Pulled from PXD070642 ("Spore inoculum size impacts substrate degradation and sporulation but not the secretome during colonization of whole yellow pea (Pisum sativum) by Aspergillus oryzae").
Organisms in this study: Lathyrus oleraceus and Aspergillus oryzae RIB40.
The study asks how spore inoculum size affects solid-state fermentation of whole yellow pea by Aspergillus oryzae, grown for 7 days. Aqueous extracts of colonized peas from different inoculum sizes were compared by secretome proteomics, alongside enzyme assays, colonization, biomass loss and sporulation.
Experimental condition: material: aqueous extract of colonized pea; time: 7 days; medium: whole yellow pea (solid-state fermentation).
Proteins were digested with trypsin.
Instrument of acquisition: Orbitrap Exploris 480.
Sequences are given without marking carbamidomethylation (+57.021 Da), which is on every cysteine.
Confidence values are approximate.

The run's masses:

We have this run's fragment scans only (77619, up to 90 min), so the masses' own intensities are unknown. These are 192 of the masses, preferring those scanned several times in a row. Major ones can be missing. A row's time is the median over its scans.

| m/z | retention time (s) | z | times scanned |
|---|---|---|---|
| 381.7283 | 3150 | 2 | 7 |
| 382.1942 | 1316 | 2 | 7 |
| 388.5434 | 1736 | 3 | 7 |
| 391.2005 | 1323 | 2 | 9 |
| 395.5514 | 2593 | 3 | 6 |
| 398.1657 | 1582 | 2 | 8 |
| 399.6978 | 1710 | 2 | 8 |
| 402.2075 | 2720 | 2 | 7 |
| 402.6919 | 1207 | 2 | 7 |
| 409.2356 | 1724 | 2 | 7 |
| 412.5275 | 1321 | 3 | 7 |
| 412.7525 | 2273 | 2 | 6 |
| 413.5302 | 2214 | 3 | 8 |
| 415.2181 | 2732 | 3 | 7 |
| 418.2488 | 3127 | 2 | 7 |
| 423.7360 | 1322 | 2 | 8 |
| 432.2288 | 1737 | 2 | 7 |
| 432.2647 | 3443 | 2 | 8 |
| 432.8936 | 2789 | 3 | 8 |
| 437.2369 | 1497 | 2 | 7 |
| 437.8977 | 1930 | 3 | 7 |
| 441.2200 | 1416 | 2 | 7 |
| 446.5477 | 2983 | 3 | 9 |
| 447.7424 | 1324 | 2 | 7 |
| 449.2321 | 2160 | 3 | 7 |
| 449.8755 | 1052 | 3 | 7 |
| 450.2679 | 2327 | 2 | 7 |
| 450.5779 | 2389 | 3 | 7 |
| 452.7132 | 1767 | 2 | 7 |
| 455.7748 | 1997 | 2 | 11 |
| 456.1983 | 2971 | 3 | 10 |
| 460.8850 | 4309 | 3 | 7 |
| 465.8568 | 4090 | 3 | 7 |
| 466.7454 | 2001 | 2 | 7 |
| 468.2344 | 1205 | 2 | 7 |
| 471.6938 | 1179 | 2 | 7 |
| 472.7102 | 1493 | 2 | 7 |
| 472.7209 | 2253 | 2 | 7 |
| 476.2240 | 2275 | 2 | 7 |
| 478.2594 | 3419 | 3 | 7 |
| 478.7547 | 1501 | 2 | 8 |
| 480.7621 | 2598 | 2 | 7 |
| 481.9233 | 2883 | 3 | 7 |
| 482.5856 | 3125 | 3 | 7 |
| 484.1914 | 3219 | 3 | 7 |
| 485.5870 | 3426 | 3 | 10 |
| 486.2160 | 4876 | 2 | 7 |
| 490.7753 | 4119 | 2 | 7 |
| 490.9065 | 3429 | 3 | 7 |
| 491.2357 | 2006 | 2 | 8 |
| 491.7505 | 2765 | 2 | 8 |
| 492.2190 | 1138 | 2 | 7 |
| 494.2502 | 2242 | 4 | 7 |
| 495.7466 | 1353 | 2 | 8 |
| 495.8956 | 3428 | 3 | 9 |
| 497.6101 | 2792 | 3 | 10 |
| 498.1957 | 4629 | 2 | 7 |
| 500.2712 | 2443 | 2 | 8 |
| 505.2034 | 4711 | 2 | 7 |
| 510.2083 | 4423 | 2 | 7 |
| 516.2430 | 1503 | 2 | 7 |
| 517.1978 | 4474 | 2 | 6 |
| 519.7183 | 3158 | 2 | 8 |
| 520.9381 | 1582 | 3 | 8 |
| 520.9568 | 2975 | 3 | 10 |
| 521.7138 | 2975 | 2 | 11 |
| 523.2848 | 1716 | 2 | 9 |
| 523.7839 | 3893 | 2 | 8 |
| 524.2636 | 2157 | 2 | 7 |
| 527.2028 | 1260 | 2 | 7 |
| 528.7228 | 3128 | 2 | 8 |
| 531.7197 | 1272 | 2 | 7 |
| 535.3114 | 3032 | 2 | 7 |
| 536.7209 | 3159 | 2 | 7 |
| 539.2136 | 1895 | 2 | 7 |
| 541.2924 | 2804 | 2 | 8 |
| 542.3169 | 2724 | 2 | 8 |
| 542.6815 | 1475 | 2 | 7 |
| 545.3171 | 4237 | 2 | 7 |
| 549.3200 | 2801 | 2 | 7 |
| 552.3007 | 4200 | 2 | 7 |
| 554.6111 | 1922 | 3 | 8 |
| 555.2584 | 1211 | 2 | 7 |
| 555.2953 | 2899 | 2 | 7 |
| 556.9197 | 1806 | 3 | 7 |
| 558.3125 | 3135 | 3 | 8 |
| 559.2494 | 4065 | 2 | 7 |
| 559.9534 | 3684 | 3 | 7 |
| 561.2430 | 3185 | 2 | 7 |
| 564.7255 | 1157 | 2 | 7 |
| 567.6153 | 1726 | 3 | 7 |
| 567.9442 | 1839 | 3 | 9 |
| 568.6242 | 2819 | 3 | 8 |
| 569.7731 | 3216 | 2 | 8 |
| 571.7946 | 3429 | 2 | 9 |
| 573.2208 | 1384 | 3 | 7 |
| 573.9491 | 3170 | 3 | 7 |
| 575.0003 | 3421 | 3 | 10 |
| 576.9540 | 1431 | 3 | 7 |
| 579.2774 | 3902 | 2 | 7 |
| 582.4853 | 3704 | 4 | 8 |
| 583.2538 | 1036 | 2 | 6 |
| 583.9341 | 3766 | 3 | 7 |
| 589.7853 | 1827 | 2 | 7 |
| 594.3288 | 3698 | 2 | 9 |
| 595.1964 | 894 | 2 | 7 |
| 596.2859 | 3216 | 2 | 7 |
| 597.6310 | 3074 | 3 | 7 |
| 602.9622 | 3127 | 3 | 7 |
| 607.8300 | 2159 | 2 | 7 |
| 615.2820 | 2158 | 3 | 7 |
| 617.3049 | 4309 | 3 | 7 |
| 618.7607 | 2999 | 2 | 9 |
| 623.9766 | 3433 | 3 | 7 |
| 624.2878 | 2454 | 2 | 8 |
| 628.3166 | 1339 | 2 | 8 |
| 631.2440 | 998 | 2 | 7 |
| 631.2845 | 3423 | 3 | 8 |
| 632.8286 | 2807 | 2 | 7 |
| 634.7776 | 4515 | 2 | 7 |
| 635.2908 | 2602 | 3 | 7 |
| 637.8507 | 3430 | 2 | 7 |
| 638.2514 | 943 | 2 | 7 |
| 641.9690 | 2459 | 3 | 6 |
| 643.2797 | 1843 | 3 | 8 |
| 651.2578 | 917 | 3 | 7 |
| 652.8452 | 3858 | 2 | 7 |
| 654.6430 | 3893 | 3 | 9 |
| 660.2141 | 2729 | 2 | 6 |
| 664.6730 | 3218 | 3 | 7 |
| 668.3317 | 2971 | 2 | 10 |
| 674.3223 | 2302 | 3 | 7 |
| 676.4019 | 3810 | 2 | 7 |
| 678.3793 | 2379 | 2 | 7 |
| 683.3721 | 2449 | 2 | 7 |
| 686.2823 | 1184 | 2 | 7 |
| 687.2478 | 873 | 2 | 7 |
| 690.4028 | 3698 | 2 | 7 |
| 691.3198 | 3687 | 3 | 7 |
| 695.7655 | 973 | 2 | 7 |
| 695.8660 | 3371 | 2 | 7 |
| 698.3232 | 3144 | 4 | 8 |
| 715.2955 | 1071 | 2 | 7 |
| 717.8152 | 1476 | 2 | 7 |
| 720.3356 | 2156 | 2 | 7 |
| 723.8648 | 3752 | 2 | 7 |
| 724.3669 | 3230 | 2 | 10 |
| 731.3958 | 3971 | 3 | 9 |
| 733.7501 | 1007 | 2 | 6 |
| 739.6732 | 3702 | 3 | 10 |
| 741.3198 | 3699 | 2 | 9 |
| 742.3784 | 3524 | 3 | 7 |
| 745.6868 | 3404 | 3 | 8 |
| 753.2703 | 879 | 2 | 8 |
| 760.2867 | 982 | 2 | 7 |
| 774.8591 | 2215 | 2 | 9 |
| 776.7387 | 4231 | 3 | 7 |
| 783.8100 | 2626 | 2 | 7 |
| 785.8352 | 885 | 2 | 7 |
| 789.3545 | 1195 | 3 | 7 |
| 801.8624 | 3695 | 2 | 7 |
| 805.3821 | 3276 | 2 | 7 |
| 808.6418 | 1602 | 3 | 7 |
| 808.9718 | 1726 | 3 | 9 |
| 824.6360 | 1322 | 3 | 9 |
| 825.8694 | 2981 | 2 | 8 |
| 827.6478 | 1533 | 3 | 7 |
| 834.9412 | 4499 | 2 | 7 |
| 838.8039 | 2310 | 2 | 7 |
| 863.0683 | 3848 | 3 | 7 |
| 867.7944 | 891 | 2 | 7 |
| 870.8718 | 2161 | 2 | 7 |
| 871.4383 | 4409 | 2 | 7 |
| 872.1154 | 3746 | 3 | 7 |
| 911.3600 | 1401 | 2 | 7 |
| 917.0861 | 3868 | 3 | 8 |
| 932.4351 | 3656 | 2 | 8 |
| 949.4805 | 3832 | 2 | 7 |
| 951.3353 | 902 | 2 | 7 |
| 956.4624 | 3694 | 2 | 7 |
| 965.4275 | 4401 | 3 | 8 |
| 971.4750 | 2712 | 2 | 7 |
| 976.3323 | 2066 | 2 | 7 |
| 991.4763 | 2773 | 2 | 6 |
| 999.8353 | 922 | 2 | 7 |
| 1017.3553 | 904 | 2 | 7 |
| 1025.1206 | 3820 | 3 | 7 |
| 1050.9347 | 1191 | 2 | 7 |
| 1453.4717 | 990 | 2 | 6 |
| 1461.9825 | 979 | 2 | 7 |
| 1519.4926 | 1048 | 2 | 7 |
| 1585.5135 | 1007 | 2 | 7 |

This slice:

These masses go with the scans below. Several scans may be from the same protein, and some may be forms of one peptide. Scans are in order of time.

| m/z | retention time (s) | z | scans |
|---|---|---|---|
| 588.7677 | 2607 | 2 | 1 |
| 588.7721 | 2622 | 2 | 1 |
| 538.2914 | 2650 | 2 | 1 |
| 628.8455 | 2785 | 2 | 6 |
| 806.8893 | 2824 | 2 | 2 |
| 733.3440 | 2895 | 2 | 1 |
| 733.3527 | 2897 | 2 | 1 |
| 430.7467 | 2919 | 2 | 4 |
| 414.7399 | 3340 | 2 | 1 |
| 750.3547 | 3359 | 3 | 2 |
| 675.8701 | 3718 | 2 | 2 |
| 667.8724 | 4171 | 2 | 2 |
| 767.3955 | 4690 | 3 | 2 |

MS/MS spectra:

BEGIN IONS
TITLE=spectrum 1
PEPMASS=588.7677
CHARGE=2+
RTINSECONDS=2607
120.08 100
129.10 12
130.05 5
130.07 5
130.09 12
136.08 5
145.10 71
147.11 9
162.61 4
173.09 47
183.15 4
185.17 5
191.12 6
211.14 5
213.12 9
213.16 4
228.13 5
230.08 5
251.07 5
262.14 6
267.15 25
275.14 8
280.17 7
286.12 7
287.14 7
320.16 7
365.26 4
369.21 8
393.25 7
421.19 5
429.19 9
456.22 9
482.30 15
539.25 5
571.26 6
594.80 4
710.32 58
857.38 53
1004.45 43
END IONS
Annotation:
| m/z | ion |
|---|---|
| 120.08 | imm(F) |
| 145.10 | a2 |
| 710.32 | y6 |
| 857.38 | y7 |
| 173.09 | b2 |
| 1004.45 | y8 |
| 130.09 | y1-NH3 |
| 129.10 | y1-H2O |
| 147.11 | y1 |
| 429.19 | y7^2 |
| 320.16 | b3 |
| 286.12 | int. GNN |
| 262.14 | y2 |
| 136.08 | imm(Y) |
| 539.25 | y4 |
Plausible peptides: {"TAFFGNNYDK": "99%"}
From: DNA, SC005 (AO090005000347, Q2USP5)

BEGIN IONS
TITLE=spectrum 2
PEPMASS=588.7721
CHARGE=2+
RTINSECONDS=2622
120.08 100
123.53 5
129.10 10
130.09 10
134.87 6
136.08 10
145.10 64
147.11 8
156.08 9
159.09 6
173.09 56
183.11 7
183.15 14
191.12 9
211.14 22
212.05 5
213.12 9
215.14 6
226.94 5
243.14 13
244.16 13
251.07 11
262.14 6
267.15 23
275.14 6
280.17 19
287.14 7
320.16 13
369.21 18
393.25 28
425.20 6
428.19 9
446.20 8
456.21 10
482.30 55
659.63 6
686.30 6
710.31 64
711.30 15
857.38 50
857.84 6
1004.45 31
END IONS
The same precursor as scan 1 and at about the same time. Shared peaks include scan 1's b2, b3, y1, y2, y6, y7 and y8.
Annotation:
| m/z | ion |
|---|---|
| 120.08 | imm(F) |
| 710.31 | y6 |
| 145.10 | a2 |
| 173.09 | b2 |
| 857.38 | y7 |
| 1004.45 | y8 |
| 320.16 | b3 |
| 129.10 | y1-H2O |
| 130.09 | y1-NH3 |
| 136.08 | imm(Y) |
| 147.11 | y1 |
| 262.14 | y2 |
| 425.20 | y3 |
Plausible peptides: {"TAFFGNNYDK": "99%"}
From: DNA, SC005 (AO090005000347, Q2USP5)

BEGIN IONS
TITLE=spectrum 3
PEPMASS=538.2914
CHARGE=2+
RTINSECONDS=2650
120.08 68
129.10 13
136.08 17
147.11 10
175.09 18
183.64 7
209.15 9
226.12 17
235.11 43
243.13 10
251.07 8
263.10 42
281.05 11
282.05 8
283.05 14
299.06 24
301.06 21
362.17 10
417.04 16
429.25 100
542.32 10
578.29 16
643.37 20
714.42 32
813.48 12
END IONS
Annotation:
| m/z | ion |
|---|---|
| 429.25 | y4 |
| 120.08 | imm(F) |
| 235.11 | a2 |
| 263.10 | b2 |
| 714.42 | y7 |
| 643.37 | y6 |
| 226.12 | int. PQ |
| 129.10 | y1-H2O |
| 813.48 | y8 |
| 362.17 | b3 |
| 147.11 | y1 |
| 542.32 | y5 |
Plausible peptides: {"FDVATIPQGK": "99%"}
From: DNA, SC111 (AO090701000525, Q2U891)

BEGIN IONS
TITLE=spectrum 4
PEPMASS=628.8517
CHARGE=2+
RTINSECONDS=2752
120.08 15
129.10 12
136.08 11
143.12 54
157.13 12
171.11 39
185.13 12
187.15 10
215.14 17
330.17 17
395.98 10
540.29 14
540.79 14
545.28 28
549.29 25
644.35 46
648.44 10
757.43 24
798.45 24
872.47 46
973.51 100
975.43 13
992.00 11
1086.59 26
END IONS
Annotation:
| m/z | ion |
|---|---|
| 973.51 | y8 |
| 143.12 | a2 |
| 644.35 | y5 |
| 872.47 | y7 |
| 171.11 | b2 |
| 545.28 | y4 |
| 1086.59 | y9 |
| 757.43 | y6 |
| 330.17 | int. ITD |
| 215.14 | int. IT |
| 187.15 | int. IT-CO |
Plausible peptides: {"AVITDIVNQQR": "99%"}
From: DNA, SC111 (AO090701000525, Q2U891)

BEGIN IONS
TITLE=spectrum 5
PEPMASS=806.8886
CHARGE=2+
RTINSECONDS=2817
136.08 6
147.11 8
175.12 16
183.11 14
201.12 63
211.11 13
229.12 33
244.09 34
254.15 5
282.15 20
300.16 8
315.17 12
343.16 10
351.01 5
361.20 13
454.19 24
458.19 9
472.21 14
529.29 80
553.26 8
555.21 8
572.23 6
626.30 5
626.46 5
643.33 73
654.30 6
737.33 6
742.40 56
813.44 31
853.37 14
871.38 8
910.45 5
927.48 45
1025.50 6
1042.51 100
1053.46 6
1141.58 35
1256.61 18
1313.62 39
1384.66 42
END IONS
Annotation:
| m/z | ion |
|---|---|
| 1042.51 | y9 |
| 529.29 | y4 |
| 643.33 | y5 |
| 201.12 | a2 |
| 742.40 | y6 |
| 927.48 | y8 |
| 1384.66 | y13 |
| 1313.62 | y12 |
| 1141.58 | y10 |
| 244.09 | int. AGD |
| 229.12 | b2 |
| 813.44 | y7 |
| 454.19 | b5-H2O |
| 282.15 | b3-H2O |
| 1256.61 | y11 |
| 175.12 | y1 |
| 853.37 | b9-H2O |
| 472.21 | b5 |
| 211.11 | b2-H2O |
| 361.20 | y2 |
| 343.16 | int. VAGD |
| 553.26 | b6-H2O |
| 300.16 | b3 |
| 871.38 | b9 |
| 910.45 | y8-NH3 |
| 626.30 | y5-NH3 |
Plausible peptides: {"EVAGDVDNAVNPAWR": "99%"}
From: DNA, SC005 (AO090005000347, Q2USP5)

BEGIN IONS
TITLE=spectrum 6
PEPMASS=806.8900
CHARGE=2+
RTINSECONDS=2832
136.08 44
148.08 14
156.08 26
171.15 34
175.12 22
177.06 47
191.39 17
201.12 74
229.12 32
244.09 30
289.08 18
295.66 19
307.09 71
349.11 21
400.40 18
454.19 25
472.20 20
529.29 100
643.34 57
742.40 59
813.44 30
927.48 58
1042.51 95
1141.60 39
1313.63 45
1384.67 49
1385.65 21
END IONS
The same precursor as scan 5 and at about the same time. Recurring here: scan 5's y4, y5, y6, y7, y8, y9, y12 and y13.
Annotation:
| m/z | ion |
|---|---|
| 529.29 | y4 |
| 1042.51 | y9 |
| 201.12 | a2 |
| 742.40 | y6 |
| 927.48 | y8 |
| 643.34 | y5 |
| 1384.67 | y13 |
| 1313.63 | y12 |
| 229.12 | b2 |
| 244.09 | int. AGD |
| 813.44 | y7 |
| 454.19 | b5-H2O |
| 175.12 | y1 |
| 472.20 | b5 |
Plausible peptides: {"EVAGDVDNAVNPAWR": "99%"}
From: DNA, SC005 (AO090005000347, Q2USP5)

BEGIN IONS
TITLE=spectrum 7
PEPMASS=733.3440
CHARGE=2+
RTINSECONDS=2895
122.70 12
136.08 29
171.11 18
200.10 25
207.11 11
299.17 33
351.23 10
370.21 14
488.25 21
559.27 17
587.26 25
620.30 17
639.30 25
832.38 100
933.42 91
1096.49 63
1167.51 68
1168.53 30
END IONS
Annotation:
| m/z | ion |
|---|---|
| 832.38 | y6 |
| 933.42 | y7 |
| 1167.51 | y9 |
| 1096.49 | y8 |
| 299.17 | b3 |
| 136.08 | imm(Y) |
| 200.10 | int. AQ |
| 639.30 | y10-H2O^2 |
| 171.11 | b2 |
| 620.30 | y4 |
| 370.21 | b4 |
Plausible peptides: {"VAQAYTPDCVWR": "99%"}
From: DNA, SC113 (AO090120000113, Q2U6S6)

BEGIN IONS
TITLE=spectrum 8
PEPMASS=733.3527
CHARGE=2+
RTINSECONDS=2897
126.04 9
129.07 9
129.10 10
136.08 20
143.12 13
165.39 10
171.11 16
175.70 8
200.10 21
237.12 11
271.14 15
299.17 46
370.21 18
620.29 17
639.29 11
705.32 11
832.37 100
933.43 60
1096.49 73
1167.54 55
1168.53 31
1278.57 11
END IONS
Same precursor as scan 7 and at about the same time. Shared peaks include that scan's b2, b3, b4, y4, y6, y7 and y8.
Annotation:
| m/z | ion |
|---|---|
| 832.37 | y6 |
| 1096.49 | y8 |
| 933.43 | y7 |
| 1167.54 | y9 |
| 299.17 | b3 |
| 200.10 | int. AQ |
| 136.08 | imm(Y) |
| 370.21 | b4 |
| 620.29 | y4 |
| 171.11 | b2 |
| 271.14 | int. AQA |
| 143.12 | a2 |
| 1278.57 | y10-NH3 |
| 639.29 | y10-H2O^2 |
Plausible peptides: {"VAQAYTPDCVWR": "90%"}
From: DNA, SC113 (AO090120000113, Q2U6S6)

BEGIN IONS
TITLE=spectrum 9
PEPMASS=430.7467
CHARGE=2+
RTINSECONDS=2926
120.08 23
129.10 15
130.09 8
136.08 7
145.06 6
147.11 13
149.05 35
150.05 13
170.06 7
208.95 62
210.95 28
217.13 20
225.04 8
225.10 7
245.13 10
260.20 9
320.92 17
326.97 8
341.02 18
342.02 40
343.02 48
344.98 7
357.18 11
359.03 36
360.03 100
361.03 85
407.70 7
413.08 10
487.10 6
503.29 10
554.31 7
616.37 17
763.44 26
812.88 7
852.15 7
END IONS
Annotation:
| m/z | ion |
|---|---|
| 763.44 | y6 |
| 120.08 | imm(F) |
| 217.13 | a2 |
| 616.37 | y5 |
| 129.10 | y1-H2O |
| 147.11 | y1 |
| 245.13 | b2 |
| 503.29 | y4 |
| 260.20 | y2 |
| 130.09 | y1-NH3 |
Plausible peptides: {"PFLNELK": "95%"}
From: DNA, SC005 (AO090005000347, Q2USP5)

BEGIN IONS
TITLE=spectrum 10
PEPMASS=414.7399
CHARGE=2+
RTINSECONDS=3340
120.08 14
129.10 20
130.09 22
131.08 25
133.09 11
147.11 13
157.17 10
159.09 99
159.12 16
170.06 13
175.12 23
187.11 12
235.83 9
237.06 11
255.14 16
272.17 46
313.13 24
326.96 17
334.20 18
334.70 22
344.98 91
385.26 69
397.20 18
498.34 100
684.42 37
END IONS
Annotation:
| m/z | ion |
|---|---|
| 498.34 | y4 |
| 159.09 | imm(W) |
| 385.26 | y3 |
| 272.17 | y2 |
| 684.42 | y5 |
| 313.13 | b3-H2O |
| 175.12 | y1 |
| 334.20 | y5-NH3^2 |
| 255.14 | y2-NH3 |
Plausible peptides: {"GSWLLPR": "99%"}
From: DNA, SC005 (AO090005000347, Q2USP5)

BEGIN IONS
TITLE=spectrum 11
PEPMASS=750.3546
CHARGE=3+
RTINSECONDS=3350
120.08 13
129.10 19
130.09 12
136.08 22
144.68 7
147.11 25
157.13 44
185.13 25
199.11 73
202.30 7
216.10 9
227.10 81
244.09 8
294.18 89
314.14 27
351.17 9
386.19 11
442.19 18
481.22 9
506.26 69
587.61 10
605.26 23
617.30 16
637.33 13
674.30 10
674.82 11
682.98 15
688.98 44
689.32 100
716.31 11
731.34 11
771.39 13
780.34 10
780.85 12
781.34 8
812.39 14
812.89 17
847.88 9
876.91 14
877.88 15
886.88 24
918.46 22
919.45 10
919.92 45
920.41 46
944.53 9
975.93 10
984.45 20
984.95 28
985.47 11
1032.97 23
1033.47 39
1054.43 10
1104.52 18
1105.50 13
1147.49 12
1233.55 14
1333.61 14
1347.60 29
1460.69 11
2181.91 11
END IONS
Annotation:
| m/z | ion |
|---|---|
| 294.18 | y2 |
| 227.10 | int. PE |
| 199.11 | int. PE-CO |
| 506.26 | y4 |
| 919.92 | y16^2 |
| 157.13 | a2 |
| 1033.47 | y8 |
| 1347.60 | y11 |
| 984.95 | y17^2+i |
| 314.14 | int. PES |
| 185.13 | b2 |
| 147.11 | y1 |
| 605.26 | int. PESGAY |
| 1032.97 | y18^2 |
| 136.08 | imm(Y) |
| 918.46 | y7 |
| 984.45 | y17^2 |
| 129.10 | y1-H2O |
| 442.19 | int. PESGA |
| 1104.52 | y9 |
| 812.89 | y13^2+i |
| 617.30 | y5-NH3 |
| 812.39 | y13^2 |
| 1233.55 | y10 |
| 120.08 | imm(F) |
| 130.09 | y1-NH3 |
| 1460.69 | y12 |
| 386.19 | y6^2 |
| 975.93 | y17-NH3^2 |
| 674.30 | y11^2 |
| 216.10 | int. SGA |
| 244.09 | int. NE |
Plausible peptides: {"LAPESGAYLNEADFHQPDFK": "99%"}
From: DNA, SC005 (AO090005000347, Q2USP5)

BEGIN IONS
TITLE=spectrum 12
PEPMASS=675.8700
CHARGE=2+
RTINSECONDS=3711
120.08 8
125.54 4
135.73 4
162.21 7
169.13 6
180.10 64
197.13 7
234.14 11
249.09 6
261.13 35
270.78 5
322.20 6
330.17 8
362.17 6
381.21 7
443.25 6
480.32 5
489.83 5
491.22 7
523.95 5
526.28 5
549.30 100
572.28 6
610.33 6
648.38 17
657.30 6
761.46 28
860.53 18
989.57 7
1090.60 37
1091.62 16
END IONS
Annotation:
| m/z | ion |
|---|---|
| 549.30 | y5 |
| 1090.60 | y10 |
| 261.13 | b2 |
| 761.46 | y7 |
| 860.53 | y8 |
| 648.38 | y6 |
| 234.14 | y2 |
| 330.17 | int. TEV |
| 120.08 | imm(F) |
| 491.22 | b4 |
| 381.21 | y3 |
| 989.57 | y9 |
| 197.13 | b2-CH4SO |
| 572.28 | b5-H2O |
| 362.17 | b3 |
| 610.33 | y11-H2O^2 |
| 443.25 | int. TEVL |
Plausible peptides: {"LM(+15.99)TEVLVPAFSK": "99%"}
From: DNA, SC005 (AO090005000347, Q2USP5)

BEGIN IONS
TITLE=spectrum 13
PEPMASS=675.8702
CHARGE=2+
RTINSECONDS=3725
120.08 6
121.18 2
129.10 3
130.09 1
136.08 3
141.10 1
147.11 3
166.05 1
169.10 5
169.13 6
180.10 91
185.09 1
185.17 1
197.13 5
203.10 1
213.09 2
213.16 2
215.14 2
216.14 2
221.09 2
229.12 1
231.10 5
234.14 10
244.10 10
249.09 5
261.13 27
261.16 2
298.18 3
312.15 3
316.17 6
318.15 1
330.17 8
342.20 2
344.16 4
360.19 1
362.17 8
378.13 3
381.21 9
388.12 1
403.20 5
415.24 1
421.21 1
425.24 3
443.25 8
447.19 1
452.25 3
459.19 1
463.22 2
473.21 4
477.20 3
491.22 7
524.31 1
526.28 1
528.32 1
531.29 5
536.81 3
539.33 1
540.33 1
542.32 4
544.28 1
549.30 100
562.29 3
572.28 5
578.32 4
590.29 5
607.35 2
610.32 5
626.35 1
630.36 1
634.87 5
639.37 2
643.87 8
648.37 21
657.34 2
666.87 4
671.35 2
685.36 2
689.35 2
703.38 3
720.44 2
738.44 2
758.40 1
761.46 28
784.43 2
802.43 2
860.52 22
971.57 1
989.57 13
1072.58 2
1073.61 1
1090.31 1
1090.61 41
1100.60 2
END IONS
Same precursor as scan 12 and at about the same time. Shared peaks include scan 12's y2, y3, y5, y6, y7, y8, y9 and y10.
Annotation:
| m/z | ion |
|---|---|
| 549.30 | y5 |
| 1090.61 | y10 |
| 761.46 | y7 |
| 261.13 | b2 |
| 860.52 | y8 |
| 648.37 | y6 |
| 989.57 | y9 |
| 234.14 | y2 |
| 381.21 | y3 |
| 643.87 | precursor-CH4SO^2 |
| 362.17 | b3 |
| 443.25 | int. TEVL |
| 330.17 | int. TEV |
| 491.22 | b4 |
| 120.08 | imm(F) |
| 316.17 | int. PAF |
| 590.29 | b5 |
| 249.09 | int. M(+15.99)T |
| 610.32 | y11-H2O^2 |
| 531.29 | y5-H2O |
| 197.13 | b2-CH4SO |
| 169.10 | int. PA |
| 572.28 | b5-H2O |
| 403.20 | int. PAFS |
| 473.21 | b4-H2O |
| 666.87 | precursor-H2O^2 |
| 344.16 | b3-H2O |
| 147.11 | y1 |
| 378.13 | int. M(+15.99)TE |
| 129.10 | y1-H2O |
| 452.25 | y4 |
| 703.38 | b6 |
| 298.18 | b3-CH4SO |
| 312.15 | int. TEV-H2O |
| 477.20 | int. M(+15.99)TEV |
| 536.81 | y10-H2O^2 |
| 562.29 | a5 |
| 213.16 | int. VL |
| 216.14 | y2-H2O |
| 784.43 | b7-H2O |
| 685.36 | b6-H2O |
| 738.44 | b7-CH4SO |
| 639.37 | b6-CH4SO |
| 463.22 | a4 |
| 342.20 | int. EVL |
| 221.09 | int. M(+15.99)T-CO |
| 802.43 | b7 |
| 130.09 | y1-NH3 |
| 630.36 | y6-H2O |
| 971.57 | y9-H2O |
| 185.17 | int. VL-CO |
| 229.12 | int. EV |
| 141.10 | int. PA-CO |
Plausible peptides: {"LM(+15.99)TEVLVPAFSK": "99%"}
From: DNA, SC005 (AO090005000347, Q2USP5)

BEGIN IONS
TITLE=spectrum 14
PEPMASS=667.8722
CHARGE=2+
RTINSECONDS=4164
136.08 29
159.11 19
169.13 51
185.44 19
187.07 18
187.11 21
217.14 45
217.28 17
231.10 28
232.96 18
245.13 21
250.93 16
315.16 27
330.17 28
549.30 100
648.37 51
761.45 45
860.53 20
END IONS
Compared with scan 12, this peptide measures about 16.00 Da lighter. Recurring here: that scan's y5, y6, y7 and y8. Moved by the same mass: that scan's b2 to 245.13.
Annotation:
| m/z | ion |
|---|---|
| 549.30 | y5 |
| 648.37 | y6 |
| 761.45 | y7 |
| 217.14 | a2 |
| 330.17 | int. TEV |
| 231.10 | int. TE |
| 245.13 | b2 |
| 860.53 | y8 |
Plausible peptides: {"LMTEVLVPAFSK": "90%"}
From: DNA, SC005 (AO090005000347, Q2USP5)

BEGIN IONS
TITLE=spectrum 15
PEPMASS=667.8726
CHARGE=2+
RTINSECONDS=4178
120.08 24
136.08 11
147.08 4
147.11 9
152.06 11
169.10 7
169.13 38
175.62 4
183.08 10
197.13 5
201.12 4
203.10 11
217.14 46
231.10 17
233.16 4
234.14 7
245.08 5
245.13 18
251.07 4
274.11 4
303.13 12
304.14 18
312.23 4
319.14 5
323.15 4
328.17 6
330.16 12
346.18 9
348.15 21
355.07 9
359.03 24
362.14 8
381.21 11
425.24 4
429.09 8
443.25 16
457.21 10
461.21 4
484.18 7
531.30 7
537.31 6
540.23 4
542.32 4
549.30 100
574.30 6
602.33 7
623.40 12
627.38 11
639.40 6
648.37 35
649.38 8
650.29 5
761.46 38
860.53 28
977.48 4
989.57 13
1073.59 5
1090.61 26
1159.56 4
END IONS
The same precursor as scan 14 and at about the same time. The peaks in common include scan 14's b2, y5, y6, y7 and y8.
Annotation:
| m/z | ion |
|---|---|
| 549.30 | y5 |
| 217.14 | a2 |
| 761.46 | y7 |
| 169.13 | int. VP-CO |
| 648.37 | y6 |
| 860.53 | y8 |
| 1090.61 | y10 |
| 120.08 | imm(F) |
| 245.13 | b2 |
| 231.10 | int. TE |
| 443.25 | int. TEVL |
| 989.57 | y9 |
| 330.16 | int. TEV |
| 203.10 | int. TE-CO |
| 381.21 | y3 |
| 457.21 | b4-H2O |
| 346.18 | b3 |
| 147.11 | y1 |
| 362.14 | int. MTE |
| 531.30 | y5-H2O |
| 602.33 | y11-H2O^2 |
| 234.14 | y2 |
| 574.30 | b5 |
| 328.17 | b3-H2O |
| 537.31 | y10-NH3^2 |
| 197.13 | int. VP |
| 1073.59 | y10-NH3 |
| 461.21 | int. MTEV |
| 312.23 | int. VLV |
Plausible peptides: {"LMTEVLVPAFSK": "99%"}
From: DNA, SC005 (AO090005000347, Q2USP5)

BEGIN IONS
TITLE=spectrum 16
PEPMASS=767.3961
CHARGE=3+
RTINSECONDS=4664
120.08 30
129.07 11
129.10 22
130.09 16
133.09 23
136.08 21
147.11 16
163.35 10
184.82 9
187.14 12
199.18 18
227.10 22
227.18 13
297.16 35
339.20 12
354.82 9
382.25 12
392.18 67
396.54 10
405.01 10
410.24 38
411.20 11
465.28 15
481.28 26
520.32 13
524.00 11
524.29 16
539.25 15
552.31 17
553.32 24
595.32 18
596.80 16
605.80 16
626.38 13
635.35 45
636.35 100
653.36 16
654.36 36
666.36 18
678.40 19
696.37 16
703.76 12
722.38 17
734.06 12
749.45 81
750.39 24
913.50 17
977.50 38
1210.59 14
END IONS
Annotation: none made
Plausible peptides: not identified

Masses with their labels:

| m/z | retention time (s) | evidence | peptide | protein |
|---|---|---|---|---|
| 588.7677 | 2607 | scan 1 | TAFFGNNYDK | DNA, SC005 (Q2USP5) |
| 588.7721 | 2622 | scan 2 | TAFFGNNYDK | DNA, SC005 (Q2USP5) |
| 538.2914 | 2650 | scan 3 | FDVATIPQGK | DNA, SC111 (Q2U891) |
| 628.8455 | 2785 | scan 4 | AVITDIVNQQR | DNA, SC111 (Q2U891) |
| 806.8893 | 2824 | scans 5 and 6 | EVAGDVDNAVNPAWR | DNA, SC005 (Q2USP5) |
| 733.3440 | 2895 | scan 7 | VAQAYTPDCVWR | DNA, SC113 (Q2U6S6) |
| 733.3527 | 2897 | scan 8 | VAQAYTPDCVWR | DNA, SC113 (Q2U6S6) |
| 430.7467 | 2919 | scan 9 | PFLNELK | DNA, SC005 (Q2USP5) |
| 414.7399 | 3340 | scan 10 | GSWLLPR | DNA, SC005 (Q2USP5) |
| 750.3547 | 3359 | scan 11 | LAPESGAYLNEADFHQPDFK | DNA, SC005 (Q2USP5) |
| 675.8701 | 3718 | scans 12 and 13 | LM(+15.99)TEVLVPAFSK | DNA, SC005 (Q2USP5) |
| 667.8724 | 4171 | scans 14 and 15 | LMTEVLVPAFSK | DNA, SC005 (Q2USP5) |
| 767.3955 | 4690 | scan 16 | not assigned | - |

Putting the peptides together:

- Scans 1, 2, 5, 6, 9, 10, 11, 12, 13, 14 and 15: 6 peptides of DNA, SC005 (AO090005000347, Q2USP5). These scans cover residues 367-373, 408-414, 450-464 and 490-531 of its 567 residues.
- Scans 3 and 4: 2 peptides of DNA, SC111 (AO090701000525, Q2U891). These scans cover residues 239-248 and 432-442 of its 503 residues.